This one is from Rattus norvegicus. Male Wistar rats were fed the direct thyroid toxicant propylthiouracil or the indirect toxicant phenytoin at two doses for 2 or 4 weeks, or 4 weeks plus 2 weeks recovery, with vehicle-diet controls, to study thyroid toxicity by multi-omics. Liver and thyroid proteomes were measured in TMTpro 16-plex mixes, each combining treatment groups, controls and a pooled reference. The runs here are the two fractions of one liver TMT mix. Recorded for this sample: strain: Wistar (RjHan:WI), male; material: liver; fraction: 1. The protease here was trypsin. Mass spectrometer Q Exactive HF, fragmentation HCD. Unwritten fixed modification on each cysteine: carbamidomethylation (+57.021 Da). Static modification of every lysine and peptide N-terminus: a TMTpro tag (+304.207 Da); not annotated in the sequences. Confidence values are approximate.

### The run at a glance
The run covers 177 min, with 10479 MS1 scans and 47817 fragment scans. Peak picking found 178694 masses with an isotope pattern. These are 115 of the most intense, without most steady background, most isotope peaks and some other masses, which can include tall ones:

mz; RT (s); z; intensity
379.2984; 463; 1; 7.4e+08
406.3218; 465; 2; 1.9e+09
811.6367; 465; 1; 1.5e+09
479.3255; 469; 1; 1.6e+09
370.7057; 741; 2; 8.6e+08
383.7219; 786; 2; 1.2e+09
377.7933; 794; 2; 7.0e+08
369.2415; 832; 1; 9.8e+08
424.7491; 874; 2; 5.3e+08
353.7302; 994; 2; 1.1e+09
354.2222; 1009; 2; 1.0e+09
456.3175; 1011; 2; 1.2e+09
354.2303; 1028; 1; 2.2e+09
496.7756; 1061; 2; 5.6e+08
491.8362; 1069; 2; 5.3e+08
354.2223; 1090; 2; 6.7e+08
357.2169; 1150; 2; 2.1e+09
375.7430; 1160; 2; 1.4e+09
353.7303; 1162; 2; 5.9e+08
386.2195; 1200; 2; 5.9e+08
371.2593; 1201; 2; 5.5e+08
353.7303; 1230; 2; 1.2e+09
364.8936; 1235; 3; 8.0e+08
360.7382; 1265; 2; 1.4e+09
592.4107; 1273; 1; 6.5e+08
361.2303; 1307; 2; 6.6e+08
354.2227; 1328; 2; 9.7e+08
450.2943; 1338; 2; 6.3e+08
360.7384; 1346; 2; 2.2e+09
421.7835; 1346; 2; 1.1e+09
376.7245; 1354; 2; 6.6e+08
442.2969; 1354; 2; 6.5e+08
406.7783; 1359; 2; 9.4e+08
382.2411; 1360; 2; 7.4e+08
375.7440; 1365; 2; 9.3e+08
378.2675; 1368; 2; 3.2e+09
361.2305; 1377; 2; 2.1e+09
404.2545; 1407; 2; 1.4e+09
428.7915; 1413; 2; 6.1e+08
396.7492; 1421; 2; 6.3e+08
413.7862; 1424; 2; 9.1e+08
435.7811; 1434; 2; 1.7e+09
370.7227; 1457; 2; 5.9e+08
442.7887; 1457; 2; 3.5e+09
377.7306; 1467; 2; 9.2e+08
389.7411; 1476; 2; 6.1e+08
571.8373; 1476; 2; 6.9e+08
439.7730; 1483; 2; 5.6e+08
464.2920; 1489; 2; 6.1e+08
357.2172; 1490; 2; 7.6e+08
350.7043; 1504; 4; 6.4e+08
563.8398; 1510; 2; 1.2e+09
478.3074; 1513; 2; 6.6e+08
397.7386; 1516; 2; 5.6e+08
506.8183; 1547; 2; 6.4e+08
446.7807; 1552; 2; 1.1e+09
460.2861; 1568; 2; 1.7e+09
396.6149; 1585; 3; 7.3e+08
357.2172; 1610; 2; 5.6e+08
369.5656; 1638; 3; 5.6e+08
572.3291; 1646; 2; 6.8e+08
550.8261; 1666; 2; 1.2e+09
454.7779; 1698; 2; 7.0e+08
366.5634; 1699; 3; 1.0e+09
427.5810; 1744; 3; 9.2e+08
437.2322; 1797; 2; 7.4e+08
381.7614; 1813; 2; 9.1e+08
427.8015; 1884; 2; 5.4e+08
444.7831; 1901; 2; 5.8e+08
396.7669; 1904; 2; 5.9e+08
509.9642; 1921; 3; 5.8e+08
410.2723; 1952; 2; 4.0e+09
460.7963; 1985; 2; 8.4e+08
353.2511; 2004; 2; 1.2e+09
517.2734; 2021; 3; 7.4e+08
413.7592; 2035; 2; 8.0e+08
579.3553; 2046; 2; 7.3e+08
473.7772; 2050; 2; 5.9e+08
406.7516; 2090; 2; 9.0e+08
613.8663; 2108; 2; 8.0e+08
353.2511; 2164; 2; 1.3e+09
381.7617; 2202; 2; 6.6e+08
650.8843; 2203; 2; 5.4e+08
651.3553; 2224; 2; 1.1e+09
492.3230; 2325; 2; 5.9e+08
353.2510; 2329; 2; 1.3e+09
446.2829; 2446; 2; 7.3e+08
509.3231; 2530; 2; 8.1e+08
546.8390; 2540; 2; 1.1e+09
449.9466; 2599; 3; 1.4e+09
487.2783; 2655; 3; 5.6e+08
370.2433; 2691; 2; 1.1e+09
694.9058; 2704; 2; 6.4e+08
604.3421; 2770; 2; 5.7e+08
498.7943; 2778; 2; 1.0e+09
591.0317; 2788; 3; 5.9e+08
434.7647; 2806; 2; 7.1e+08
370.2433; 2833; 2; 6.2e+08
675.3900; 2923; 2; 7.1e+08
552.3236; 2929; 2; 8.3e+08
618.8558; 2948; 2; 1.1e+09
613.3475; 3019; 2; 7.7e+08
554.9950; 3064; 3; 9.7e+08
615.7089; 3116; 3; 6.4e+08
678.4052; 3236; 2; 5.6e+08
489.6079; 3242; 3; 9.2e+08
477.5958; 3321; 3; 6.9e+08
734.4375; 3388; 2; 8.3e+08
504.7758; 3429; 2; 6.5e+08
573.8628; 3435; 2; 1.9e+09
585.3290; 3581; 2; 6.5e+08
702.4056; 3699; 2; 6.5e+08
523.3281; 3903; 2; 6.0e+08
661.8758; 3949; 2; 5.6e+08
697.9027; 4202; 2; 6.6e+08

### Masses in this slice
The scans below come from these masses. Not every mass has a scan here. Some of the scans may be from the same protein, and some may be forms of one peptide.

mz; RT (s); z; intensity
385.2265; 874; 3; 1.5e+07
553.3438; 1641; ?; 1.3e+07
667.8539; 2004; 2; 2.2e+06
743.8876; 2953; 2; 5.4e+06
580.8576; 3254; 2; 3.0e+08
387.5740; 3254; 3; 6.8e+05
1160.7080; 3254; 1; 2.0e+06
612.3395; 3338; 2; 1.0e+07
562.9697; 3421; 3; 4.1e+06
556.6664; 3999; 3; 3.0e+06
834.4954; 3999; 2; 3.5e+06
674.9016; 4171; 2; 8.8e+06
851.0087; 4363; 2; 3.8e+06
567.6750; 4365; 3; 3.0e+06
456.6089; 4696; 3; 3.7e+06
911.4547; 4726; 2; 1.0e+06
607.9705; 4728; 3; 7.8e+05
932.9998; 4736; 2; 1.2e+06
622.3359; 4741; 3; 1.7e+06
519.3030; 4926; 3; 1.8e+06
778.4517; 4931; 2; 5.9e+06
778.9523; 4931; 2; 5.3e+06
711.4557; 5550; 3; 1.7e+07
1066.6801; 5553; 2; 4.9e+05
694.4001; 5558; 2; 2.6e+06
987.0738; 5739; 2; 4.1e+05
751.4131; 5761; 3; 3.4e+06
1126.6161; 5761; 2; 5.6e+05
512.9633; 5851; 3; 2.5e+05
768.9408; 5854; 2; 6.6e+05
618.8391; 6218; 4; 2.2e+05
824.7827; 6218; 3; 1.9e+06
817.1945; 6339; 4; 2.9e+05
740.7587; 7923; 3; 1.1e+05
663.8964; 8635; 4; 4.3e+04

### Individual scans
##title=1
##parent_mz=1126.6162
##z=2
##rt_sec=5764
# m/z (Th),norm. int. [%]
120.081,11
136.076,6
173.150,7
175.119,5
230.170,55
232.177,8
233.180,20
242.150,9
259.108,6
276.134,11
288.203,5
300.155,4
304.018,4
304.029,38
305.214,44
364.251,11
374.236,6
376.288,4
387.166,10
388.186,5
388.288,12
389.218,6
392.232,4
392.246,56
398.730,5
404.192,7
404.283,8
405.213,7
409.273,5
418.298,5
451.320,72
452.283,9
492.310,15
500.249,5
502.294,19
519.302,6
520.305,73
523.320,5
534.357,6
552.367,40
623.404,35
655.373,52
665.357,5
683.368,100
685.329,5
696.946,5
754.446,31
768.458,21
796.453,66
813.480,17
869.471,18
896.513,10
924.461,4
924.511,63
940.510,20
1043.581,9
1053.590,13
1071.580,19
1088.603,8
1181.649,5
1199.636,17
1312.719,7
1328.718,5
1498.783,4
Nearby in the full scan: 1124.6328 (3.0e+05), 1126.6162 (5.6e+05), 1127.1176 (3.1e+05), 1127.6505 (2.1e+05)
Peak assignments: 683.37 = b3, 520.31 = b2, 451.32 = y1, 796.45 = b4, 924.51 = b5, 392.25 = b1, 655.37 = a3, 305.21 = intact tag, 552.37 = y2, 623.40 = y3, 754.45 = y4, 768.46 = a4, 940.51 = y6, 1071.58 = b6, 502.29 = b2-H2O, 869.47 = y5, 1199.64 = b7, 492.31 = a2, 1053.59 = y7, 276.13 = internal QF, 364.25 = a1, 120.08 = Imm-F, 896.51 = a5, 242.15 = internal LQ, 1043.58 = a6, 405.21 = internal QYL, 1312.72 = b8, 404.19 = internal QFQ, 136.08 = Imm-Y, 389.22 = internal LQF, 534.36 = y2-H2O, 1328.72 = y9, 665.36 = b3-H2O, 1181.65 = y8, 1498.78 = b10, 300.16 = internal LAD
Best candidate: SQYLQFQLADMATK
Estimated confidence: 0.99

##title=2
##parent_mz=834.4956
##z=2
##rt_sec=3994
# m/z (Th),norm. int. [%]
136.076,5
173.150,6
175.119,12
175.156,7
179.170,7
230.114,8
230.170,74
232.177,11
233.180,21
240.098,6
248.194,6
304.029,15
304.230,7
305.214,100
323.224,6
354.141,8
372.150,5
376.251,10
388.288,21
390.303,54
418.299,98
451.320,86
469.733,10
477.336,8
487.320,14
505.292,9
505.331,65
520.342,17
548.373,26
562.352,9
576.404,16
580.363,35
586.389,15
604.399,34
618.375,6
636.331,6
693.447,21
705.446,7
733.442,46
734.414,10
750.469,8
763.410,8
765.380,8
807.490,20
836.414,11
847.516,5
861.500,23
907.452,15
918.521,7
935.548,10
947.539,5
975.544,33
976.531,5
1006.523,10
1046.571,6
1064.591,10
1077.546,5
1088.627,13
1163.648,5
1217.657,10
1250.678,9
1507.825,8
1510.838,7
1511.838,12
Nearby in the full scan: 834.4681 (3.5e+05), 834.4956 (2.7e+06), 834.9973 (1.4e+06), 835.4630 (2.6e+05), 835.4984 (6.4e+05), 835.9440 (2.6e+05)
Peak assignments: 305.21 = intact tag, 418.30 = b1, 451.32 = y1, 505.33 = b2, 390.30 = a1, 733.44 = b4, 580.36 = y2, 604.40 = b3, 975.54 = b6, 861.50 = b5, 693.45 = y3, 807.49 = y4, 576.40 = a3, 586.39 = b3-H2O, 487.32 = b2-H2O, 1088.63 = b7, 935.55 = y5, 1064.59 = y6, 562.35 = y2-H2O, 354.14 = internal EQN-H2O, 477.34 = a2, 705.45 = a4, 918.52 = y5-NH3, 1046.57 = y6-H2O, 372.15 = internal EQN
Best candidate: LSVEQNLEK
Estimated confidence: 0.99

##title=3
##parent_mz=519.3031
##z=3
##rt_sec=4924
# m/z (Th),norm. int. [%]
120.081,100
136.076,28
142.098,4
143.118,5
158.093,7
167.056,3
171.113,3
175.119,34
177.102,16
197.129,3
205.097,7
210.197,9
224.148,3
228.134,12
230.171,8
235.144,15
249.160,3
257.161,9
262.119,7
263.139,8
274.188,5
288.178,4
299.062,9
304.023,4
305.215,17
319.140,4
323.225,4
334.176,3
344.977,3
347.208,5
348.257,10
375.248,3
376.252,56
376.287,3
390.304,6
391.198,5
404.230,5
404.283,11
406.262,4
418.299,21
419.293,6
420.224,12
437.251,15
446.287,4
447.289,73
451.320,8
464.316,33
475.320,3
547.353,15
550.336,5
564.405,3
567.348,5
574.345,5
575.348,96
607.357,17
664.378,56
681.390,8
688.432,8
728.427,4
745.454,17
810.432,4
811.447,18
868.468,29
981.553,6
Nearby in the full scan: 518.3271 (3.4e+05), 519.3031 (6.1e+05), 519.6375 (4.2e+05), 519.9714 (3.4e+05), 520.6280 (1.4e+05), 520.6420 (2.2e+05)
Peak assignments: 120.08 = Imm-F, 575.35 = b3, 447.29 = b2, 376.25 = b1, 664.38 = y6, 175.12 = y1, 868.47 = y8, 136.08 = Imm-Y, 811.45 = y7, 745.45 = b5, 607.36 = y5, 305.22 = intact tag, 177.10 = internal GF-CO, 437.25 = y3, 547.35 = a3, 235.14 = internal YV-CO, 420.22 = y3-NH3, 228.13 = internal GGI, 348.26 = a1, 257.16 = y2-NH3, 688.43 = b4, 263.14 = internal YV, 205.10 = internal GF, 262.12 = internal GFG, 158.09 = y1-NH3, 981.55 = y9, 419.29 = a2, 391.20 = internal GGIY, 274.19 = y2, 550.34 = y4, 143.12 = internal LG-CO, 319.14 = internal GFGG, 728.43 = b5-NH3, 171.11 = internal LG, 334.18 = internal GIY
Best candidate: AAQLGFGGIYVR
Estimated confidence: 0.99

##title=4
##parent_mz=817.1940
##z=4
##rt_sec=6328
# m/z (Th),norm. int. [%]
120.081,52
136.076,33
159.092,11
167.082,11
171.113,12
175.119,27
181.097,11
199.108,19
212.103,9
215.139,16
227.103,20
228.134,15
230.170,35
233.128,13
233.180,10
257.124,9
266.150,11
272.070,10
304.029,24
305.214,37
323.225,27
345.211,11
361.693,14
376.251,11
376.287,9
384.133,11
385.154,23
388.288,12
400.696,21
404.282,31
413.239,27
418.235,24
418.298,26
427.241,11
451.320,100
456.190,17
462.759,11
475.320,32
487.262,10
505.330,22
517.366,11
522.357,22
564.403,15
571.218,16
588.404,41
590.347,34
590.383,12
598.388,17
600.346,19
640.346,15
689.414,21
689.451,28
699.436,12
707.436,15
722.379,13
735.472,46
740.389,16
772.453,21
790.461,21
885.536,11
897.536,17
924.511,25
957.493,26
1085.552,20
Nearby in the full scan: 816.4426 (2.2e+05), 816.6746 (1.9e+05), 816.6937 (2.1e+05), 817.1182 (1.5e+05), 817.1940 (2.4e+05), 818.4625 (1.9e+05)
Peak assignments: 451.32 = y1, 120.08 = Imm-F, 735.47 = b4, 588.40 = b3, 305.21 = intact tag, 136.08 = Imm-Y, 475.32 = b2, 404.28 = b1, 598.39 = y2, 897.54 = y5, 699.44 = y3, 384.13 = internal HMD, 376.29 = a1
Best candidate: VALFPYLSVHMDPDIHPEPTTFK selected as M+3
Estimated confidence: 0.90

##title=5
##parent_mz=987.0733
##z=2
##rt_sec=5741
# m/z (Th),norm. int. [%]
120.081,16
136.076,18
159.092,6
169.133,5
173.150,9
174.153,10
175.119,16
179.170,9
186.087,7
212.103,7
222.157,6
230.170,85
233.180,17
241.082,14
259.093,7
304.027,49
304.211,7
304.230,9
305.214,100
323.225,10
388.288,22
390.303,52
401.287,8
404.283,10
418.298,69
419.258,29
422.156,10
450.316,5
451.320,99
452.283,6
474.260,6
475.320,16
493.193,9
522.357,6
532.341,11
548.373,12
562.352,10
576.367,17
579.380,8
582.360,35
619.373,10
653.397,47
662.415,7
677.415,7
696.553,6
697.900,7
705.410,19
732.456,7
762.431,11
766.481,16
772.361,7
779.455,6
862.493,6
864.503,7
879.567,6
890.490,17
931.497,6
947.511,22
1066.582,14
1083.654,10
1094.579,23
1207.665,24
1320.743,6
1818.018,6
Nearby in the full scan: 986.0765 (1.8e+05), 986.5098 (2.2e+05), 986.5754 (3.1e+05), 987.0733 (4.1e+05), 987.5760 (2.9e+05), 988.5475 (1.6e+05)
Peak assignments: 305.21 = intact tag, 451.32 = y1, 418.30 = b1, 390.30 = a1, 653.40 = y3, 582.36 = y2, 1207.67 = b9, 1094.58 = b8, 947.51 = b7, 705.41 = b4, 890.49 = b6, 576.37 = b3, 120.08 = Imm-F, 475.32 = b2, 766.48 = y4, 1066.58 = a8, 548.37 = a3, 762.43 = b5, 1083.65 = y7, 186.09 = internal GQ, 677.42 = a4, 1320.74 = b10, 862.49 = a6, 879.57 = y5
Best candidate: IGTEGQGFLIAMK
Estimated confidence: 0.99

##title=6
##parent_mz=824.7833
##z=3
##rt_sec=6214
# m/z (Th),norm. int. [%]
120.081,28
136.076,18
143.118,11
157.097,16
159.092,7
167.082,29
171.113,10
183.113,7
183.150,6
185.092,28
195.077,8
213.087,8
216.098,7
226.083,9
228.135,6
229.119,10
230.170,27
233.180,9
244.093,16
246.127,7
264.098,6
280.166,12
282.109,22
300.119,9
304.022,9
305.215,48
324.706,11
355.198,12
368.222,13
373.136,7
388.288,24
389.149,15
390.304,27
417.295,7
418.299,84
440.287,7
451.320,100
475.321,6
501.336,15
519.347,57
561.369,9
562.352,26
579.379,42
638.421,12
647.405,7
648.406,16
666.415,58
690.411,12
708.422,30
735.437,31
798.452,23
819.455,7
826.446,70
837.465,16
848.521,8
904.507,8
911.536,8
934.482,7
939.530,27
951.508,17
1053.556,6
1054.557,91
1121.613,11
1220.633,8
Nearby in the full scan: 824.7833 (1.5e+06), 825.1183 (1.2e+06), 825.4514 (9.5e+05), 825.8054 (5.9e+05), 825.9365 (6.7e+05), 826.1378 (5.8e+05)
Peak assignments: 451.32 = y1, 1054.56 = b6, 418.30 = b1, 826.45 = b4, 666.42 = b3, 519.35 = b2, 305.22 = intact tag, 579.38 = y2, 708.42 = y3, 167.08 = internal PS-H2O, 120.08 = Imm-F, 185.09 = internal PS, 390.30 = a1, 939.53 = b5, 562.35 = y2-NH3, 798.45 = a4, 282.11 = internal DPS-H2O, 951.51 = y5, 157.10 = internal PS-CO, 648.41 = b3-H2O, 244.09 = internal NE, 837.47 = y4, 389.15 = internal CID, 501.34 = b2-H2O, 690.41 = y3-H2O, 355.20 = internal PSLG, 638.42 = a3, 143.12 = internal LG-CO, 1121.61 = y7, 171.11 = internal LG, 229.12 = internal ID, 300.12 = internal DPS, 226.08 = internal NE-H2O, 561.37 = y2-H2O, 911.54 = a5, 213.09 = internal DP, 1220.63 = b8-H2O, 819.46 = y4-H2O, 934.48 = y5-NH3, 373.14 = internal NEE, 216.10 = internal NE-CO, 228.14 = internal LN
Best candidate: ITFCIDPSLGLNEEQK
Estimated confidence: 0.99

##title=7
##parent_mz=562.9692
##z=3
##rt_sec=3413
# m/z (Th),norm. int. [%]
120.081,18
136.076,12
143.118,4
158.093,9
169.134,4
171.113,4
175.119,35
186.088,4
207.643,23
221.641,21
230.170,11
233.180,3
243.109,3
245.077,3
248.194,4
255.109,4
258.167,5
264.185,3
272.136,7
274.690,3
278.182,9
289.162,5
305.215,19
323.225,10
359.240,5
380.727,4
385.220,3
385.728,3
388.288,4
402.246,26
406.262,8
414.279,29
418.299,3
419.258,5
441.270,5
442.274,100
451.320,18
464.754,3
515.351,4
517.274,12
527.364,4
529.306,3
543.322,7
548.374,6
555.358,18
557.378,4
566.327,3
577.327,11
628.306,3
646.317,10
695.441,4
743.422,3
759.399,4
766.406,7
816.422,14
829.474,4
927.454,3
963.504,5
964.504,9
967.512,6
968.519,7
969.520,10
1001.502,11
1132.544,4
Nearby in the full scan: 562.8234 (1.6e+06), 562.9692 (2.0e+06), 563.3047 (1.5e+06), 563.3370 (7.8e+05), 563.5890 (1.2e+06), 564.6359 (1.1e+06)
Peak assignments: 442.27 = b1, 175.12 = y1, 414.28 = a1, 402.25 = y3, 221.64 = b1++, 305.22 = intact tag, 555.36 = b2, 816.42 = y7, 517.27 = y4, 1001.50 = y9, 646.32 = y5, 278.18 = b2++, 158.09 = y1-NH3, 272.14 = y2-NH3, 289.16 = y2, 527.36 = a2, 186.09 = internal GQ, 143.12 = internal GL-CO, 759.40 = y6, 1132.54 = y10, 171.11 = internal GL, 385.22 = y3-NH3, 245.08 = internal ED, 927.45 = y8-NH3, 464.75 = b6++, 628.31 = y5-H2O, 243.11 = internal GQG, 743.42 = b4
Best candidate: HLMGQGLEDLNR
Estimated confidence: 0.99

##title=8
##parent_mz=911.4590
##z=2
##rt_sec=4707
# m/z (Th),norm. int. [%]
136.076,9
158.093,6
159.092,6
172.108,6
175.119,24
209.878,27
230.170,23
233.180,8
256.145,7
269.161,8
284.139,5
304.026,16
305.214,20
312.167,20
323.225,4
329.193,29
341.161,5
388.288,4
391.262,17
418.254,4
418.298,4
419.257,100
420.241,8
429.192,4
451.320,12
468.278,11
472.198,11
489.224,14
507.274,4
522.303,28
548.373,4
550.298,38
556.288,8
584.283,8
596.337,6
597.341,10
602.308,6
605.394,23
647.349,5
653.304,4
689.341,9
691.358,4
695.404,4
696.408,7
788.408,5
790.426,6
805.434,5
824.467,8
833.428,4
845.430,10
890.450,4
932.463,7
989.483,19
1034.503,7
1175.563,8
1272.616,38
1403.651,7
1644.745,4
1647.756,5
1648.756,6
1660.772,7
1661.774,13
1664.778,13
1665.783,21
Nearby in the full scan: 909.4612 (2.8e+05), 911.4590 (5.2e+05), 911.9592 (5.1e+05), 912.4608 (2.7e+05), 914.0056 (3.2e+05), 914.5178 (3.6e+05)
Peak assignments: 419.26 = b1, 550.30 = b2, 1272.62 = y12, 329.19 = y3, 522.30 = a2, 175.12 = y1, 305.21 = intact tag, 312.17 = y3-NH3, 989.48 = y10, 391.26 = a1, 489.22 = y4, 472.20 = y4-NH3, 845.43 = y8, 689.34 = y6, 584.28 = internal PWGSGV, 1175.56 = y11, 932.46 = y9, 256.15 = internal PW-CO, 1034.50 = b7, 1403.65 = y13, 158.09 = y1-NH3, 602.31 = y5, 159.09 = Imm-W, 788.41 = y7, 284.14 = internal PW, 805.43 = a4, 341.16 = internal PWG, 647.35 = b3, 833.43 = b4, 890.45 = b5
Best candidate: NMPWGSGVSICPGR
Estimated confidence: 0.99

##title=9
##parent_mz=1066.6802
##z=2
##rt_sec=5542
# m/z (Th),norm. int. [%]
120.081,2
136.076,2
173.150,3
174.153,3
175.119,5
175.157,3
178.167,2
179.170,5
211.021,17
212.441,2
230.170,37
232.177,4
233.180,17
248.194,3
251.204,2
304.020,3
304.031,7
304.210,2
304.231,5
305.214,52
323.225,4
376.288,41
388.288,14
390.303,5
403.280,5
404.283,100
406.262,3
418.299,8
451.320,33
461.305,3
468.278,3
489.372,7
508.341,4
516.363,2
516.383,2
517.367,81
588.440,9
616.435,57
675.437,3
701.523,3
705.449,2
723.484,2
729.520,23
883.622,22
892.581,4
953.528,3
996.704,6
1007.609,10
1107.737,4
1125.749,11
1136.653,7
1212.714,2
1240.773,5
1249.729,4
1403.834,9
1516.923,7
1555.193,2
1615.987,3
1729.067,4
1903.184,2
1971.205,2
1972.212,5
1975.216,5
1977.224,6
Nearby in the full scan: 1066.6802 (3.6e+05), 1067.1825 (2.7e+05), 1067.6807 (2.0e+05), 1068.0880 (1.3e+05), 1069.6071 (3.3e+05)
Peak assignments: 404.28 = b1, 517.37 = b2, 616.44 = b3, 305.21 = intact tag, 376.29 = a1, 451.32 = y1, 729.52 = b4, 883.62 = y2, 1125.75 = y4, 1007.61 = b6, 1403.83 = y6, 588.44 = a3, 489.37 = a2, 1516.92 = y7, 1136.65 = b7, 996.70 = y3, 1240.77 = y5, 892.58 = b5, 1729.07 = y9, 1107.74 = y4-H2O, 1249.73 = b8, 675.44 = internal EIK, 701.52 = a4, 1615.99 = y8, 136.08 = Imm-Y
Best candidate: VLVLYDEIKK
Estimated confidence: 0.99

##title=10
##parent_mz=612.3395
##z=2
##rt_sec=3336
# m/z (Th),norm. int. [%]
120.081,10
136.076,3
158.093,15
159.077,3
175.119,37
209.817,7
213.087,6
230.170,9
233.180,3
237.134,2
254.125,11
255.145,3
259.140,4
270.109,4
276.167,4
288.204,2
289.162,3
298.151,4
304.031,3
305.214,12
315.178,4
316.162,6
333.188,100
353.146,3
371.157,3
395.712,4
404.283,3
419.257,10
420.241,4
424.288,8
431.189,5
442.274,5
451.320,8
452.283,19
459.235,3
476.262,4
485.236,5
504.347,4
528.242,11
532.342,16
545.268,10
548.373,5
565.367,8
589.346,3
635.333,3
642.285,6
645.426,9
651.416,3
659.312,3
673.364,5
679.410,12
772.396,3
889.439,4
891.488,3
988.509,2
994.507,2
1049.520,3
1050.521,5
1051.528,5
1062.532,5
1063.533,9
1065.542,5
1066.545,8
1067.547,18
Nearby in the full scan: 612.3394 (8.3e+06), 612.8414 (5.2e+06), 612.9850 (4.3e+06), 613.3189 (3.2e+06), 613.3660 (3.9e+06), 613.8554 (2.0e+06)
Peak assignments: 333.19 = y3, 175.12 = y1, 452.28 = b1, 158.09 = y1-NH3, 305.21 = intact tag, 679.41 = b3, 528.24 = y5-NH3, 120.08 = Imm-F, 545.27 = y5, 565.37 = b2, 424.29 = a1, 642.29 = y6-NH3, 213.09 = internal PD, 316.16 = y3-NH3, 431.19 = y4-NH3, 270.11 = internal PDG, 259.14 = y2-NH3, 315.18 = y3-H2O, 276.17 = y2, 659.31 = y6, 159.08 = internal GT, 651.42 = a3, 772.40 = y7, 371.16 = internal PDGT, 891.49 = b5
Best candidate: FLNPDGTR
Estimated confidence: 0.99

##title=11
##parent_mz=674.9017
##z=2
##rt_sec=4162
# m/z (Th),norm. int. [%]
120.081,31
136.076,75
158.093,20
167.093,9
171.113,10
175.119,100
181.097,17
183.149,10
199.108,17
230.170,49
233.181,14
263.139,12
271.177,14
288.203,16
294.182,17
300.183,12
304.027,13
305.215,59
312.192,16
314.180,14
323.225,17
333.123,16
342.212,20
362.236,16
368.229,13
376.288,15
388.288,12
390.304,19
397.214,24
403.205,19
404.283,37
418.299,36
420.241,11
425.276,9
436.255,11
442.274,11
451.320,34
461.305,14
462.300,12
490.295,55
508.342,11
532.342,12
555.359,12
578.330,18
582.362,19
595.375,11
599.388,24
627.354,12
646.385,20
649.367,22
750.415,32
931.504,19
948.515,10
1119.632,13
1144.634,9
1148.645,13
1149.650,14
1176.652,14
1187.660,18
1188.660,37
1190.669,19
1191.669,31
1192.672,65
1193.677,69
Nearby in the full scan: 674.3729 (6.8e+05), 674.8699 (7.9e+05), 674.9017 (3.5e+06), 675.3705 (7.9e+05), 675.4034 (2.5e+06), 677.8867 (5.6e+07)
Peak assignments: 175.12 = y1, 305.22 = intact tag, 418.30 = b1, 750.42 = b4, 599.39 = y5, 649.37 = b3, 342.21 = y6-NH3++, 158.09 = y1-NH3, 582.36 = y5-NH3, 931.50 = y8, 390.30 = a1, 578.33 = b2, 294.18 = internal PTL-H2O, 333.12 = internal CAT, 312.19 = internal PTL, 288.20 = y2, 271.18 = y2-NH3, 948.52 = b6, 425.28 = internal PTLL
Best candidate: LCATPTLLR
Estimated confidence: 0.99

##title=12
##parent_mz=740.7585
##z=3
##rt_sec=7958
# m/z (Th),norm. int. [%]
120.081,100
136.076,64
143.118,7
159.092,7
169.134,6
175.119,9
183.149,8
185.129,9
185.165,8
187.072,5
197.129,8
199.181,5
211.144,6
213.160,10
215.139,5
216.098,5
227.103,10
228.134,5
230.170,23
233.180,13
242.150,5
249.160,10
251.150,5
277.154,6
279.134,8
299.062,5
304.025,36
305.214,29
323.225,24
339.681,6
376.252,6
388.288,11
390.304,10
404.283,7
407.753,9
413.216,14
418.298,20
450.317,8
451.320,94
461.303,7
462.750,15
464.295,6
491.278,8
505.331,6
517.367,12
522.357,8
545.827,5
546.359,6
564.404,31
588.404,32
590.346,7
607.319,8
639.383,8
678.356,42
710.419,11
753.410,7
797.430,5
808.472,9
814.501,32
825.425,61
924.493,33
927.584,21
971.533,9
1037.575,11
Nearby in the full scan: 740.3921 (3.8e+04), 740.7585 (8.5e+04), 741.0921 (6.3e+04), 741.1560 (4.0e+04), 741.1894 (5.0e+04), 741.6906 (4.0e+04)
Peak assignments: 120.08 = Imm-F, 451.32 = y1, 136.08 = Imm-Y, 825.43 = b6, 678.36 = b5, 924.49 = b7, 564.40 = y2, 305.21 = intact tag, 1037.58 = b8, 213.16 = internal VL, 249.16 = internal LY-CO, 808.47 = y4, 971.53 = y5, 607.32 = b4, 185.17 = internal VL-CO, 277.15 = internal LY, 797.43 = a6
Best candidate: GMGGAFVLVLYDEIK
Estimated confidence: 0.99

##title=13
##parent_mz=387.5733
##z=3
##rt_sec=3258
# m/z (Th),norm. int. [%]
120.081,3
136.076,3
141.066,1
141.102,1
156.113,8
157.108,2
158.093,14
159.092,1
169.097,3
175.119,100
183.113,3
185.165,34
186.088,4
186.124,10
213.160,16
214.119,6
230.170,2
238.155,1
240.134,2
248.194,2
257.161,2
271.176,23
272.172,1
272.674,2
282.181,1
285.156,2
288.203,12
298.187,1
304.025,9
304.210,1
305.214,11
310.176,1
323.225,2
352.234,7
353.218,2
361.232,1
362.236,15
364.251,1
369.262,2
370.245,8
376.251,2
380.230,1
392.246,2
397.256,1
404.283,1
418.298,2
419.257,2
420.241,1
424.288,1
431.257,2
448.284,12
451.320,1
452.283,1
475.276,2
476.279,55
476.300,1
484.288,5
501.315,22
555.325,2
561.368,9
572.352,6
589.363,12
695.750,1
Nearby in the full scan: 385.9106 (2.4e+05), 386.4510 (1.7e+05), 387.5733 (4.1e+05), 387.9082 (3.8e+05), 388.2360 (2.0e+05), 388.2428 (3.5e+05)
Peak assignments: 175.12 = y1, 476.28 = b2, 185.17 = internal VI-CO, 271.18 = y2-NH3, 501.32 = y4, 213.16 = internal VI, 362.24 = b1, 158.09 = y1-NH3, 589.36 = b3, 448.28 = a2, 288.20 = y2, 305.21 = intact tag, 186.12 = internal NV-CO, 561.37 = a3, 370.25 = y3-NH3, 214.12 = internal NV, 572.35 = y5, 484.29 = y4-NH3, 186.09 = internal AN, 285.16 = internal ANV, 369.26 = y3-H2O, 555.33 = y5-NH3, 157.11 = y1-H2O
Best candidate: GNLANVIR
Estimated confidence: 0.99

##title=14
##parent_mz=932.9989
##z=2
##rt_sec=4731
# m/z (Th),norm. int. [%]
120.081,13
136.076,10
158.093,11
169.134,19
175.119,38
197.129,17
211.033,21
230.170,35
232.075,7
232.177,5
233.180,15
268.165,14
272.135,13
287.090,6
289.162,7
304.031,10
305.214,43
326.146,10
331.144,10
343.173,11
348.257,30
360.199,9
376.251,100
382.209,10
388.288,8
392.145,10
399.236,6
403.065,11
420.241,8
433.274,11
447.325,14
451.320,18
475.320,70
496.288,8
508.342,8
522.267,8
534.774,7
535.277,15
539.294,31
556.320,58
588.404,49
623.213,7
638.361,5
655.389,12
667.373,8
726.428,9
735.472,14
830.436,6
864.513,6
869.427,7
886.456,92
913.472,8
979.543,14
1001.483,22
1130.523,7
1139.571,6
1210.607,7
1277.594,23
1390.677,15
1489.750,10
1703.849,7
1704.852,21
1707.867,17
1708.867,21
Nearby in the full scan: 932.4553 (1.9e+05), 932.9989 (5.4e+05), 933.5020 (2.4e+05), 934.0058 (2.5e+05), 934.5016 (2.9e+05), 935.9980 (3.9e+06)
Peak assignments: 376.25 = b1, 886.46 = y8, 475.32 = b2, 556.32 = y5, 588.40 = b3, 305.21 = intact tag, 175.12 = y1, 539.29 = y5-NH3, 348.26 = a1, 1277.59 = y11, 1001.48 = y9, 169.13 = internal VP-CO, 197.13 = internal VP, 1390.68 = y12, 447.33 = a2, 735.47 = b4, 979.54 = b6, 268.17 = internal AVP, 272.14 = y2-NH3, 120.08 = Imm-F, 655.39 = y6, 343.17 = y3-NH3, 158.09 = y1-NH3, 392.15 = internal FED, 382.21 = internal PVAN, 331.14 = internal CAV, 1489.75 = y13, 360.20 = y3, 726.43 = y7, 232.08 = internal CA, 1130.52 = y10, 1210.61 = b8, 289.16 = y2, 869.43 = y8-NH3, 864.51 = b5, 1139.57 = b7, 638.36 = y6-NH3
Best candidate: AVIFEDCAVPVANR
Estimated confidence: 0.99

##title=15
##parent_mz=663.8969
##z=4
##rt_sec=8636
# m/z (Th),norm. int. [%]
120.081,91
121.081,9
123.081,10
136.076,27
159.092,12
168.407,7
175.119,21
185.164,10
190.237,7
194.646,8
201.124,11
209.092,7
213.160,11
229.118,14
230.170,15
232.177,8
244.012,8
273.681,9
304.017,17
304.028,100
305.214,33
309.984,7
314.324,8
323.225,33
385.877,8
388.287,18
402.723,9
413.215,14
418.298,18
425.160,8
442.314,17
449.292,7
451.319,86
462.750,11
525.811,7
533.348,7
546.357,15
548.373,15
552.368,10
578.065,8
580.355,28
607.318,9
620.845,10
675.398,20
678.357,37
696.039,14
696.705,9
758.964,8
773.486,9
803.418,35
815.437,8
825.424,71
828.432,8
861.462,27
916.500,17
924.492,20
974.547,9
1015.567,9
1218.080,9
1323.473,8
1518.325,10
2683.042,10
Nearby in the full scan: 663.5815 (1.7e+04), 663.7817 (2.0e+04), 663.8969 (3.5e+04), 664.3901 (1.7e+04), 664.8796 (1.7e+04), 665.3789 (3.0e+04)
Relative to scan 12, this peptide measures about 432.30 Da heavier. Recurring here: scan 12's b4, b5, b6, b7 and y1.
Peak assignments: 120.08 = Imm-F, 451.32 = y1, 825.42 = b6, 678.36 = b5, 305.21 = intact tag, 136.08 = Imm-Y, 924.49 = b7, 442.31 = y2++, 607.32 = b4, 758.96 = y7++
Best candidate: GMGGAFVLVLYDEIKK
Estimated confidence: 0.90

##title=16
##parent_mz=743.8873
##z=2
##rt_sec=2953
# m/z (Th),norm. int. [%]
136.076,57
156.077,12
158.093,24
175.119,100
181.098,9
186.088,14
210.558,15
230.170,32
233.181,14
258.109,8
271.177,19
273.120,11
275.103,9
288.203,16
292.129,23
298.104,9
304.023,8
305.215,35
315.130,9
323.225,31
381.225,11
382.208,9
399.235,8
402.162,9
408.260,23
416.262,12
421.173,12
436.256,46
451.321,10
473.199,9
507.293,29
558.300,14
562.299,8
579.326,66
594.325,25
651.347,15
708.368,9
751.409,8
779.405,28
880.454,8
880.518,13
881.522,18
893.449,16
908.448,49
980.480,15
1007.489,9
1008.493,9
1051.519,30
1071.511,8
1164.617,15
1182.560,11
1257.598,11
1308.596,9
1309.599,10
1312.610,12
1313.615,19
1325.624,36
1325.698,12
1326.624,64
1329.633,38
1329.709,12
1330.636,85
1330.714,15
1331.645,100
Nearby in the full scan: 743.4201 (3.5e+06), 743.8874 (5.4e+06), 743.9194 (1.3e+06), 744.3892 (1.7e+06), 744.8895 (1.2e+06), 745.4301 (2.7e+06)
Peak assignments: 175.12 = y1, 579.33 = y4, 136.08 = Imm-Y, 908.45 = b6, 436.26 = b1, 305.22 = intact tag, 1051.52 = y9, 507.29 = b2, 779.41 = b5, 594.33 = b3, 158.09 = y1-NH3, 292.13 = internal YQ, 408.26 = a1, 271.18 = y2-NH3, 893.45 = y7, 288.20 = y2, 980.48 = y8, 651.35 = b4, 186.09 = internal GQ, 416.26 = y3, 421.17 = internal QEY, 273.12 = internal SGQ, 402.16 = internal SGQE, 315.13 = internal GQE, 708.37 = y5, 1071.51 = b7, 399.24 = y3-NH3, 258.11 = internal QE, 880.45 = a6, 562.30 = y4-NH3, 751.41 = a5
Best candidate: MASGQEYQIR
Estimated confidence: 0.99

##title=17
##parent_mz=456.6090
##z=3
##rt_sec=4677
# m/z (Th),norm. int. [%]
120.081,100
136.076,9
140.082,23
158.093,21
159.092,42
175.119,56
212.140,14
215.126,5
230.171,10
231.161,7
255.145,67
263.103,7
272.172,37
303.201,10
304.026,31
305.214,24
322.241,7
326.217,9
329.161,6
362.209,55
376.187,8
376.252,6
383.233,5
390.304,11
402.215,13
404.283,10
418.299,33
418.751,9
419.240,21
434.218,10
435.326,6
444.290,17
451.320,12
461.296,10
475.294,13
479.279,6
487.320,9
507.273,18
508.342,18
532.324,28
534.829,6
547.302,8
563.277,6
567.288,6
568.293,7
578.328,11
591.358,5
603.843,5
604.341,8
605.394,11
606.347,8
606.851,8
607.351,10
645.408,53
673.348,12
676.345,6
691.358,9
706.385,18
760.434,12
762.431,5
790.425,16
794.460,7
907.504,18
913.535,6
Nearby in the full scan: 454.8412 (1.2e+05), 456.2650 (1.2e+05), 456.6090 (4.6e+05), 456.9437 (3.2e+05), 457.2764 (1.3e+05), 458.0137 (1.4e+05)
Peak assignments: 120.08 = Imm-F, 255.15 = y2-NH3, 175.12 = y1, 362.21 = b3++, 645.41 = y5, 272.17 = y2, 532.32 = y4, 305.21 = intact tag, 419.24 = y3, 158.09 = y1-NH3, 907.50 = y7, 706.39 = b3-NH3, 475.29 = b5++, 402.22 = y3-NH3, 760.43 = y6, 418.75 = b4++, 376.19 = internal FDL, 231.16 = b1++, 263.10 = internal FD, 591.36 = b2-NH3
Best candidate: RFDLLFPR
Estimated confidence: 0.99

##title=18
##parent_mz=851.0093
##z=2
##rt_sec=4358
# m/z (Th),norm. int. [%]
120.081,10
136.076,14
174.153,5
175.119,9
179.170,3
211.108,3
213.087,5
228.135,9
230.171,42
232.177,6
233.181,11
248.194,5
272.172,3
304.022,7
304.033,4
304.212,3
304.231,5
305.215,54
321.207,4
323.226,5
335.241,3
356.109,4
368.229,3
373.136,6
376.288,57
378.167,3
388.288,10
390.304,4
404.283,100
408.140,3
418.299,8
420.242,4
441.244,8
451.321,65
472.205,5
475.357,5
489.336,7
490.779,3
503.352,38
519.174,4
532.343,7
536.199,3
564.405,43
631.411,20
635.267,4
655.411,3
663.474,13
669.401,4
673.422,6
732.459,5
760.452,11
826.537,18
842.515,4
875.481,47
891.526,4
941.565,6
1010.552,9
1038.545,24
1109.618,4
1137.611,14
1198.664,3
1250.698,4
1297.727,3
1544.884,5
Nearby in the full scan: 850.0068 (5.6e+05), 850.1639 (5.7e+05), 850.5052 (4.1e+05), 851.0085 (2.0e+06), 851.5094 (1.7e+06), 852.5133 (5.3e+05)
Peak assignments: 404.28 = b1, 451.32 = y1, 376.29 = a1, 305.22 = intact tag, 875.48 = b5, 564.41 = y2, 503.35 = b2, 1038.55 = b6, 631.41 = b3, 826.54 = y4, 1137.61 = b7, 136.08 = Imm-Y, 663.47 = y3, 760.45 = b4, 228.14 = internal VQ, 1010.55 = a6, 373.14 = internal QED, 941.57 = y5, 472.21 = internal VQED, 475.36 = a2, 732.46 = a4, 1250.70 = b8, 1109.62 = a7, 378.17 = internal DYV, 536.20 = internal QEDY, 1198.66 = y7, 408.14 = internal EDY, 1297.73 = y8
Best candidate: VVQEDYVLK
Estimated confidence: 0.99

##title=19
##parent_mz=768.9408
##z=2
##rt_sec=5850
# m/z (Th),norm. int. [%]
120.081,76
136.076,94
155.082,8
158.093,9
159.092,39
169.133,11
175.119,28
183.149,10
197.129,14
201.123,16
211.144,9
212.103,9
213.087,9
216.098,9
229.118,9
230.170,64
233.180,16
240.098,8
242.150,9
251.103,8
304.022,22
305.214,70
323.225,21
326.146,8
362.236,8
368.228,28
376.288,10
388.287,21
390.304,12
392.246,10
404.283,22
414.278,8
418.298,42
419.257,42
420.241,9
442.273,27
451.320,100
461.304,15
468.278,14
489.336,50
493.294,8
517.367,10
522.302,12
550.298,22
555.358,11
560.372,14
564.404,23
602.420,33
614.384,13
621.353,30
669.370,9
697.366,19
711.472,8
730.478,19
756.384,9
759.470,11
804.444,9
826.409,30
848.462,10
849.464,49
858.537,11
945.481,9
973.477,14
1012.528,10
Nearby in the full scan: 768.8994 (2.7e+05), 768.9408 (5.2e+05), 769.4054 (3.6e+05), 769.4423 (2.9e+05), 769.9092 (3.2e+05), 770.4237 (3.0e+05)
Peak assignments: 451.32 = y1, 120.08 = Imm-F, 305.21 = intact tag, 419.26 = b1, 826.41 = b4, 564.40 = y2, 550.30 = b2, 697.37 = b3, 973.48 = b5, 522.30 = a2, 669.37 = a3, 945.48 = a5, 711.47 = y3
Best candidate: NMFEFLK
Estimated confidence: 0.98

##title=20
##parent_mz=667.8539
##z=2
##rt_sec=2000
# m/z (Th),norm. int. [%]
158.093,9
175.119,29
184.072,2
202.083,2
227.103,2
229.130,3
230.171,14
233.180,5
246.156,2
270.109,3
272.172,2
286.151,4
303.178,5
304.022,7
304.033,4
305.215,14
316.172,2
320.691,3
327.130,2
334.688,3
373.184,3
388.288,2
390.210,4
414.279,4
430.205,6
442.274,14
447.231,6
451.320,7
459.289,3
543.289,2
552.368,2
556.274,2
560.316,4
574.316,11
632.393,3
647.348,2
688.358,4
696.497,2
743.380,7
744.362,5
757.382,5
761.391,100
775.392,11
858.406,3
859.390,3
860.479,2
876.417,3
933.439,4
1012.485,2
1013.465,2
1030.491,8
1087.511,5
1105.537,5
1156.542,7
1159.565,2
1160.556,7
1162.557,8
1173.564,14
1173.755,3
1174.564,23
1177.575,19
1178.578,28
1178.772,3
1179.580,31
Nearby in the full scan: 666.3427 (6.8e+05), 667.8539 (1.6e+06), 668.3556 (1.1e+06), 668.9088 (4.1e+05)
Peak assignments: 761.39 = y9, 175.12 = y1, 305.22 = intact tag, 775.39 = b6, 574.32 = b3, 158.09 = y1-NH3, 743.38 = y9-H2O, 430.21 = y5-NH3, 447.23 = y5, 303.18 = y3, 757.38 = b6-H2O, 744.36 = y9-NH3, 933.44 = y11, 286.15 = y3-NH3, 390.21 = y4, 560.32 = y6, 688.36 = b5, 859.39 = y10-NH3, 373.18 = y4-NH3, 459.29 = b2, 876.42 = y10, 858.41 = y10-H2O, 229.13 = y2-NH3, 647.35 = y7, 543.29 = y6-NH3, 246.16 = y2, 184.07 = internal GGS-H2O, 202.08 = internal GGS
Best candidate: PGDGGSLGSGAR
Estimated confidence: 0.99

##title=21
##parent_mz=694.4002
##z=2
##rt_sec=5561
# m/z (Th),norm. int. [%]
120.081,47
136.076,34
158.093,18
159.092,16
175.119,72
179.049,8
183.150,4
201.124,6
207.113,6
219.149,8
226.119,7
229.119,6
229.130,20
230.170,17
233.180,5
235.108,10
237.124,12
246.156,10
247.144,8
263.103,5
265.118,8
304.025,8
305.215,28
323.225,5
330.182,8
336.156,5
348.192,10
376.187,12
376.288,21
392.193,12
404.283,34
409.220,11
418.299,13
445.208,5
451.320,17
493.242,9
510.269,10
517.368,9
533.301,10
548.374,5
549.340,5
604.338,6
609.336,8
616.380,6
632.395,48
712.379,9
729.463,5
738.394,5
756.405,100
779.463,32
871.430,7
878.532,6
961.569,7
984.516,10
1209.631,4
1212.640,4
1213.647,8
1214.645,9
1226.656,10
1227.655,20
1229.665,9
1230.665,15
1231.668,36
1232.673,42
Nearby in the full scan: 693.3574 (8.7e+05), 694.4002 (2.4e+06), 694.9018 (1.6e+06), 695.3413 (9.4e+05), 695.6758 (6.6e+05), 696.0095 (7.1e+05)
Peak assignments: 756.41 = y6, 175.12 = y1, 632.40 = b3, 120.08 = Imm-F, 404.28 = b1, 136.08 = Imm-Y, 779.46 = b4, 305.22 = intact tag, 376.29 = a1, 229.13 = y2-NH3, 158.09 = y1-NH3, 392.19 = y3-NH3, 376.19 = internal LDF, 237.12 = internal TY-CO, 409.22 = y3, 510.27 = y4, 984.52 = y8, 348.19 = internal FVT, 246.16 = y2, 235.11 = internal YA, 493.24 = y4-NH3, 517.37 = b2, 265.12 = internal TY, 330.18 = internal FVT-H2O, 219.15 = internal FV-CO, 247.14 = internal FV, 609.34 = y5, 961.57 = b6-H2O, 871.43 = y7, 229.12 = internal LD, 878.53 = b5, 201.12 = internal VT, 207.11 = internal YA-CO, 263.10 = internal DF, 336.16 = internal TYA, 738.39 = y6-H2O
Best candidate: VLDFVTYAR
Estimated confidence: 0.99

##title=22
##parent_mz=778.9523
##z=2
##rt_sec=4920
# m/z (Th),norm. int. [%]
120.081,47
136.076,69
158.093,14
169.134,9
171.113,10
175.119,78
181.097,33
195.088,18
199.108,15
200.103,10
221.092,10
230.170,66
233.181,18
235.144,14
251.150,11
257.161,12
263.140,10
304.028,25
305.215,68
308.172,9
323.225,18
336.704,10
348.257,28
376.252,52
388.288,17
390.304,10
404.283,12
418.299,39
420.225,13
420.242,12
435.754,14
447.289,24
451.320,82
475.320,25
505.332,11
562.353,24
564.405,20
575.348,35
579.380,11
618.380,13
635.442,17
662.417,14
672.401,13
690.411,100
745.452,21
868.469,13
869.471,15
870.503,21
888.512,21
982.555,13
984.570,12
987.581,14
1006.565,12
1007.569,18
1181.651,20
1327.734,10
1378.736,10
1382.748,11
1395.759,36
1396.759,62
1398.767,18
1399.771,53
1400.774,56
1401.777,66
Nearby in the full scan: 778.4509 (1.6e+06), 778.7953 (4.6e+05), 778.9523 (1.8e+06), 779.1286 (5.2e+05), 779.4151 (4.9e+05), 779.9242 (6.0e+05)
Peak assignments: 175.12 = y1, 136.08 = Imm-Y, 305.22 = intact tag, 376.25 = b1, 120.08 = Imm-F, 575.35 = b3, 348.26 = a1, 447.29 = b2, 745.45 = b5, 1007.57 = b8 13C, 869.47 = y8 13C, 158.09 = y1-NH3, 420.23 = y3-NH3, 868.47 = y8, 257.16 = y2-NH3, 1006.57 = b8
Best candidate: AAQLGFGGIYVR selected as M+1
Estimated confidence: 0.99

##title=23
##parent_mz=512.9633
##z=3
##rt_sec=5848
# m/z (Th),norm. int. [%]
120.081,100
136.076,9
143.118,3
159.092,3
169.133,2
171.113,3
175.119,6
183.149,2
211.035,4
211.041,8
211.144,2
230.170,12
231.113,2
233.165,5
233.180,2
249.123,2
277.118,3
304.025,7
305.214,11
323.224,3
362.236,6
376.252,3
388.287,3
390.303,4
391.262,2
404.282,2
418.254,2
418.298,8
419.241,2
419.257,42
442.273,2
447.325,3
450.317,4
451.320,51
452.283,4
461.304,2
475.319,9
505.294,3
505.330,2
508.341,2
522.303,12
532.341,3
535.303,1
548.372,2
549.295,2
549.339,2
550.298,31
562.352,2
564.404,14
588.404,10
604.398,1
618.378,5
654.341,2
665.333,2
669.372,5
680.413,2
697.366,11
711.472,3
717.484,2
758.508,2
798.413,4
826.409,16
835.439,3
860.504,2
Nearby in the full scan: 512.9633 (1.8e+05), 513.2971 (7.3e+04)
Same neutral mass as scan 19, at another charge and at about the same time. Recurring here: that scan's b1, b2, b3, b4, y1, y2 and y3.
Peak assignments: 120.08 = Imm-F, 451.32 = y1, 419.26 = b1, 550.30 = b2, 826.41 = b4, 564.40 = y2, 522.30 = a2, 697.37 = b3, 305.21 = intact tag, 669.37 = a3, 798.41 = a4, 711.47 = y3, 277.12 = internal FE, 391.26 = a1, 249.12 = internal FE-CO
Best candidate: NMFEFLK
Estimated confidence: 0.98

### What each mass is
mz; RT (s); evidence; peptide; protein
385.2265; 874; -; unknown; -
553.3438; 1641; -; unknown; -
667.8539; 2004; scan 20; PGDGGSLGSGAR; Cdv3
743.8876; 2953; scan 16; MASGQEYQIR; Cyp8b1
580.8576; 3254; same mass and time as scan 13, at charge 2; GNLANVIR; Slc25a5 (or a close relative)
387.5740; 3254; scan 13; GNLANVIR; Slc25a5 (or a close relative)
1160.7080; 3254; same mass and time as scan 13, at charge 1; GNLANVIR; Slc25a5 (or a close relative)
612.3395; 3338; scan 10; FLNPDGTR; Cyp8b1
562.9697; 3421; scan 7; HLMGQGLEDLNR; Cyp8b1
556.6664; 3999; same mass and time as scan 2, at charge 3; LSVEQNLEK; Cyp8b1
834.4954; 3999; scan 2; LSVEQNLEK; Cyp8b1
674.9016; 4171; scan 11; LCATPTLLR; Cyp8b1
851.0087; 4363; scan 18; VVQEDYVLK; Cyp8b1
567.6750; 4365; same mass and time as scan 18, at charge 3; VVQEDYVLK; Cyp8b1
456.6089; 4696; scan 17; RFDLLFPR; Cyp8b1
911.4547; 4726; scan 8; NMPWGSGVSICPGR; Cyp8b1
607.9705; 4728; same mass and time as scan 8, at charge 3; NMPWGSGVSICPGR; Cyp8b1
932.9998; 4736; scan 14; AVIFEDCAVPVANR; Acad8
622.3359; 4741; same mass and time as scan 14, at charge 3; AVIFEDCAVPVANR; Acad8
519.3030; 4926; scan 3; AAQLGFGGIYVR; Acad8
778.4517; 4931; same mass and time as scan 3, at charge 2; AAQLGFGGIYVR; Acad8
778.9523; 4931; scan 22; AAQLGFGGIYVR selected as M+1; Acad8
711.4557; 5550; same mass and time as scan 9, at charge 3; VLVLYDEIKK; Slc25a5 (or a close relative)
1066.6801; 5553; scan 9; VLVLYDEIKK; Slc25a5 (or a close relative)
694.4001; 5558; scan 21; VLDFVTYAR; Cyp8b1
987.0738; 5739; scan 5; IGTEGQGFLIAMK; Acad8
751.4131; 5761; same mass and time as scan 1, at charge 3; SQYLQFQLADMATK; Acad8
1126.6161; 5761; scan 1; SQYLQFQLADMATK; Acad8
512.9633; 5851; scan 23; NMFEFLK; Cyp8b1
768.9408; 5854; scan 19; NMFEFLK; Cyp8b1
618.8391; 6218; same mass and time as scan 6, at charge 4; ITFCIDPSLGLNEEQK; Acad8
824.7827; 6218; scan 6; ITFCIDPSLGLNEEQK; Acad8
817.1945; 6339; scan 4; VALFPYLSVHMDPDIHPEPTTFK selected as M+3; Cyp8b1
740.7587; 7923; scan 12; GMGGAFVLVLYDEIK; Slc25a5 (or a close relative)
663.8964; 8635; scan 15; GMGGAFVLVLYDEIKK; Slc25a5 (or a close relative)

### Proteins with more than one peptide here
- Scans 1, 3, 5, 6, 14 and 22: 5 peptides of Isobutyryl-CoA dehydrogenase, mitochondrial (Acad8, A0A8I5ZQL5). These scans cover residues 29-44, 79-90, 243-269 and 310-323 of its 413 residues.
- Scans 2, 4, 7, 8, 10, 11, 16, 17, 18, 19, 21 and 23: 11 peptides of Cytochrome P450 family 8 subfamily B member 1 (Cyp8b1, G3V8J2). These scans cover residues 50-56, 94-102, 128-139, 206-213, 238-246, 348-375, 380-402, 406-413 and 428-441 of its 551 residues.
- Scans 9, 12, 13 and 15: 4 peptides of ADP/ATP translocase 2 (Slc25a5, Q09073). These scans cover residues 73-80 and 281-296 of its 298 residues. Each could also come from a close relative.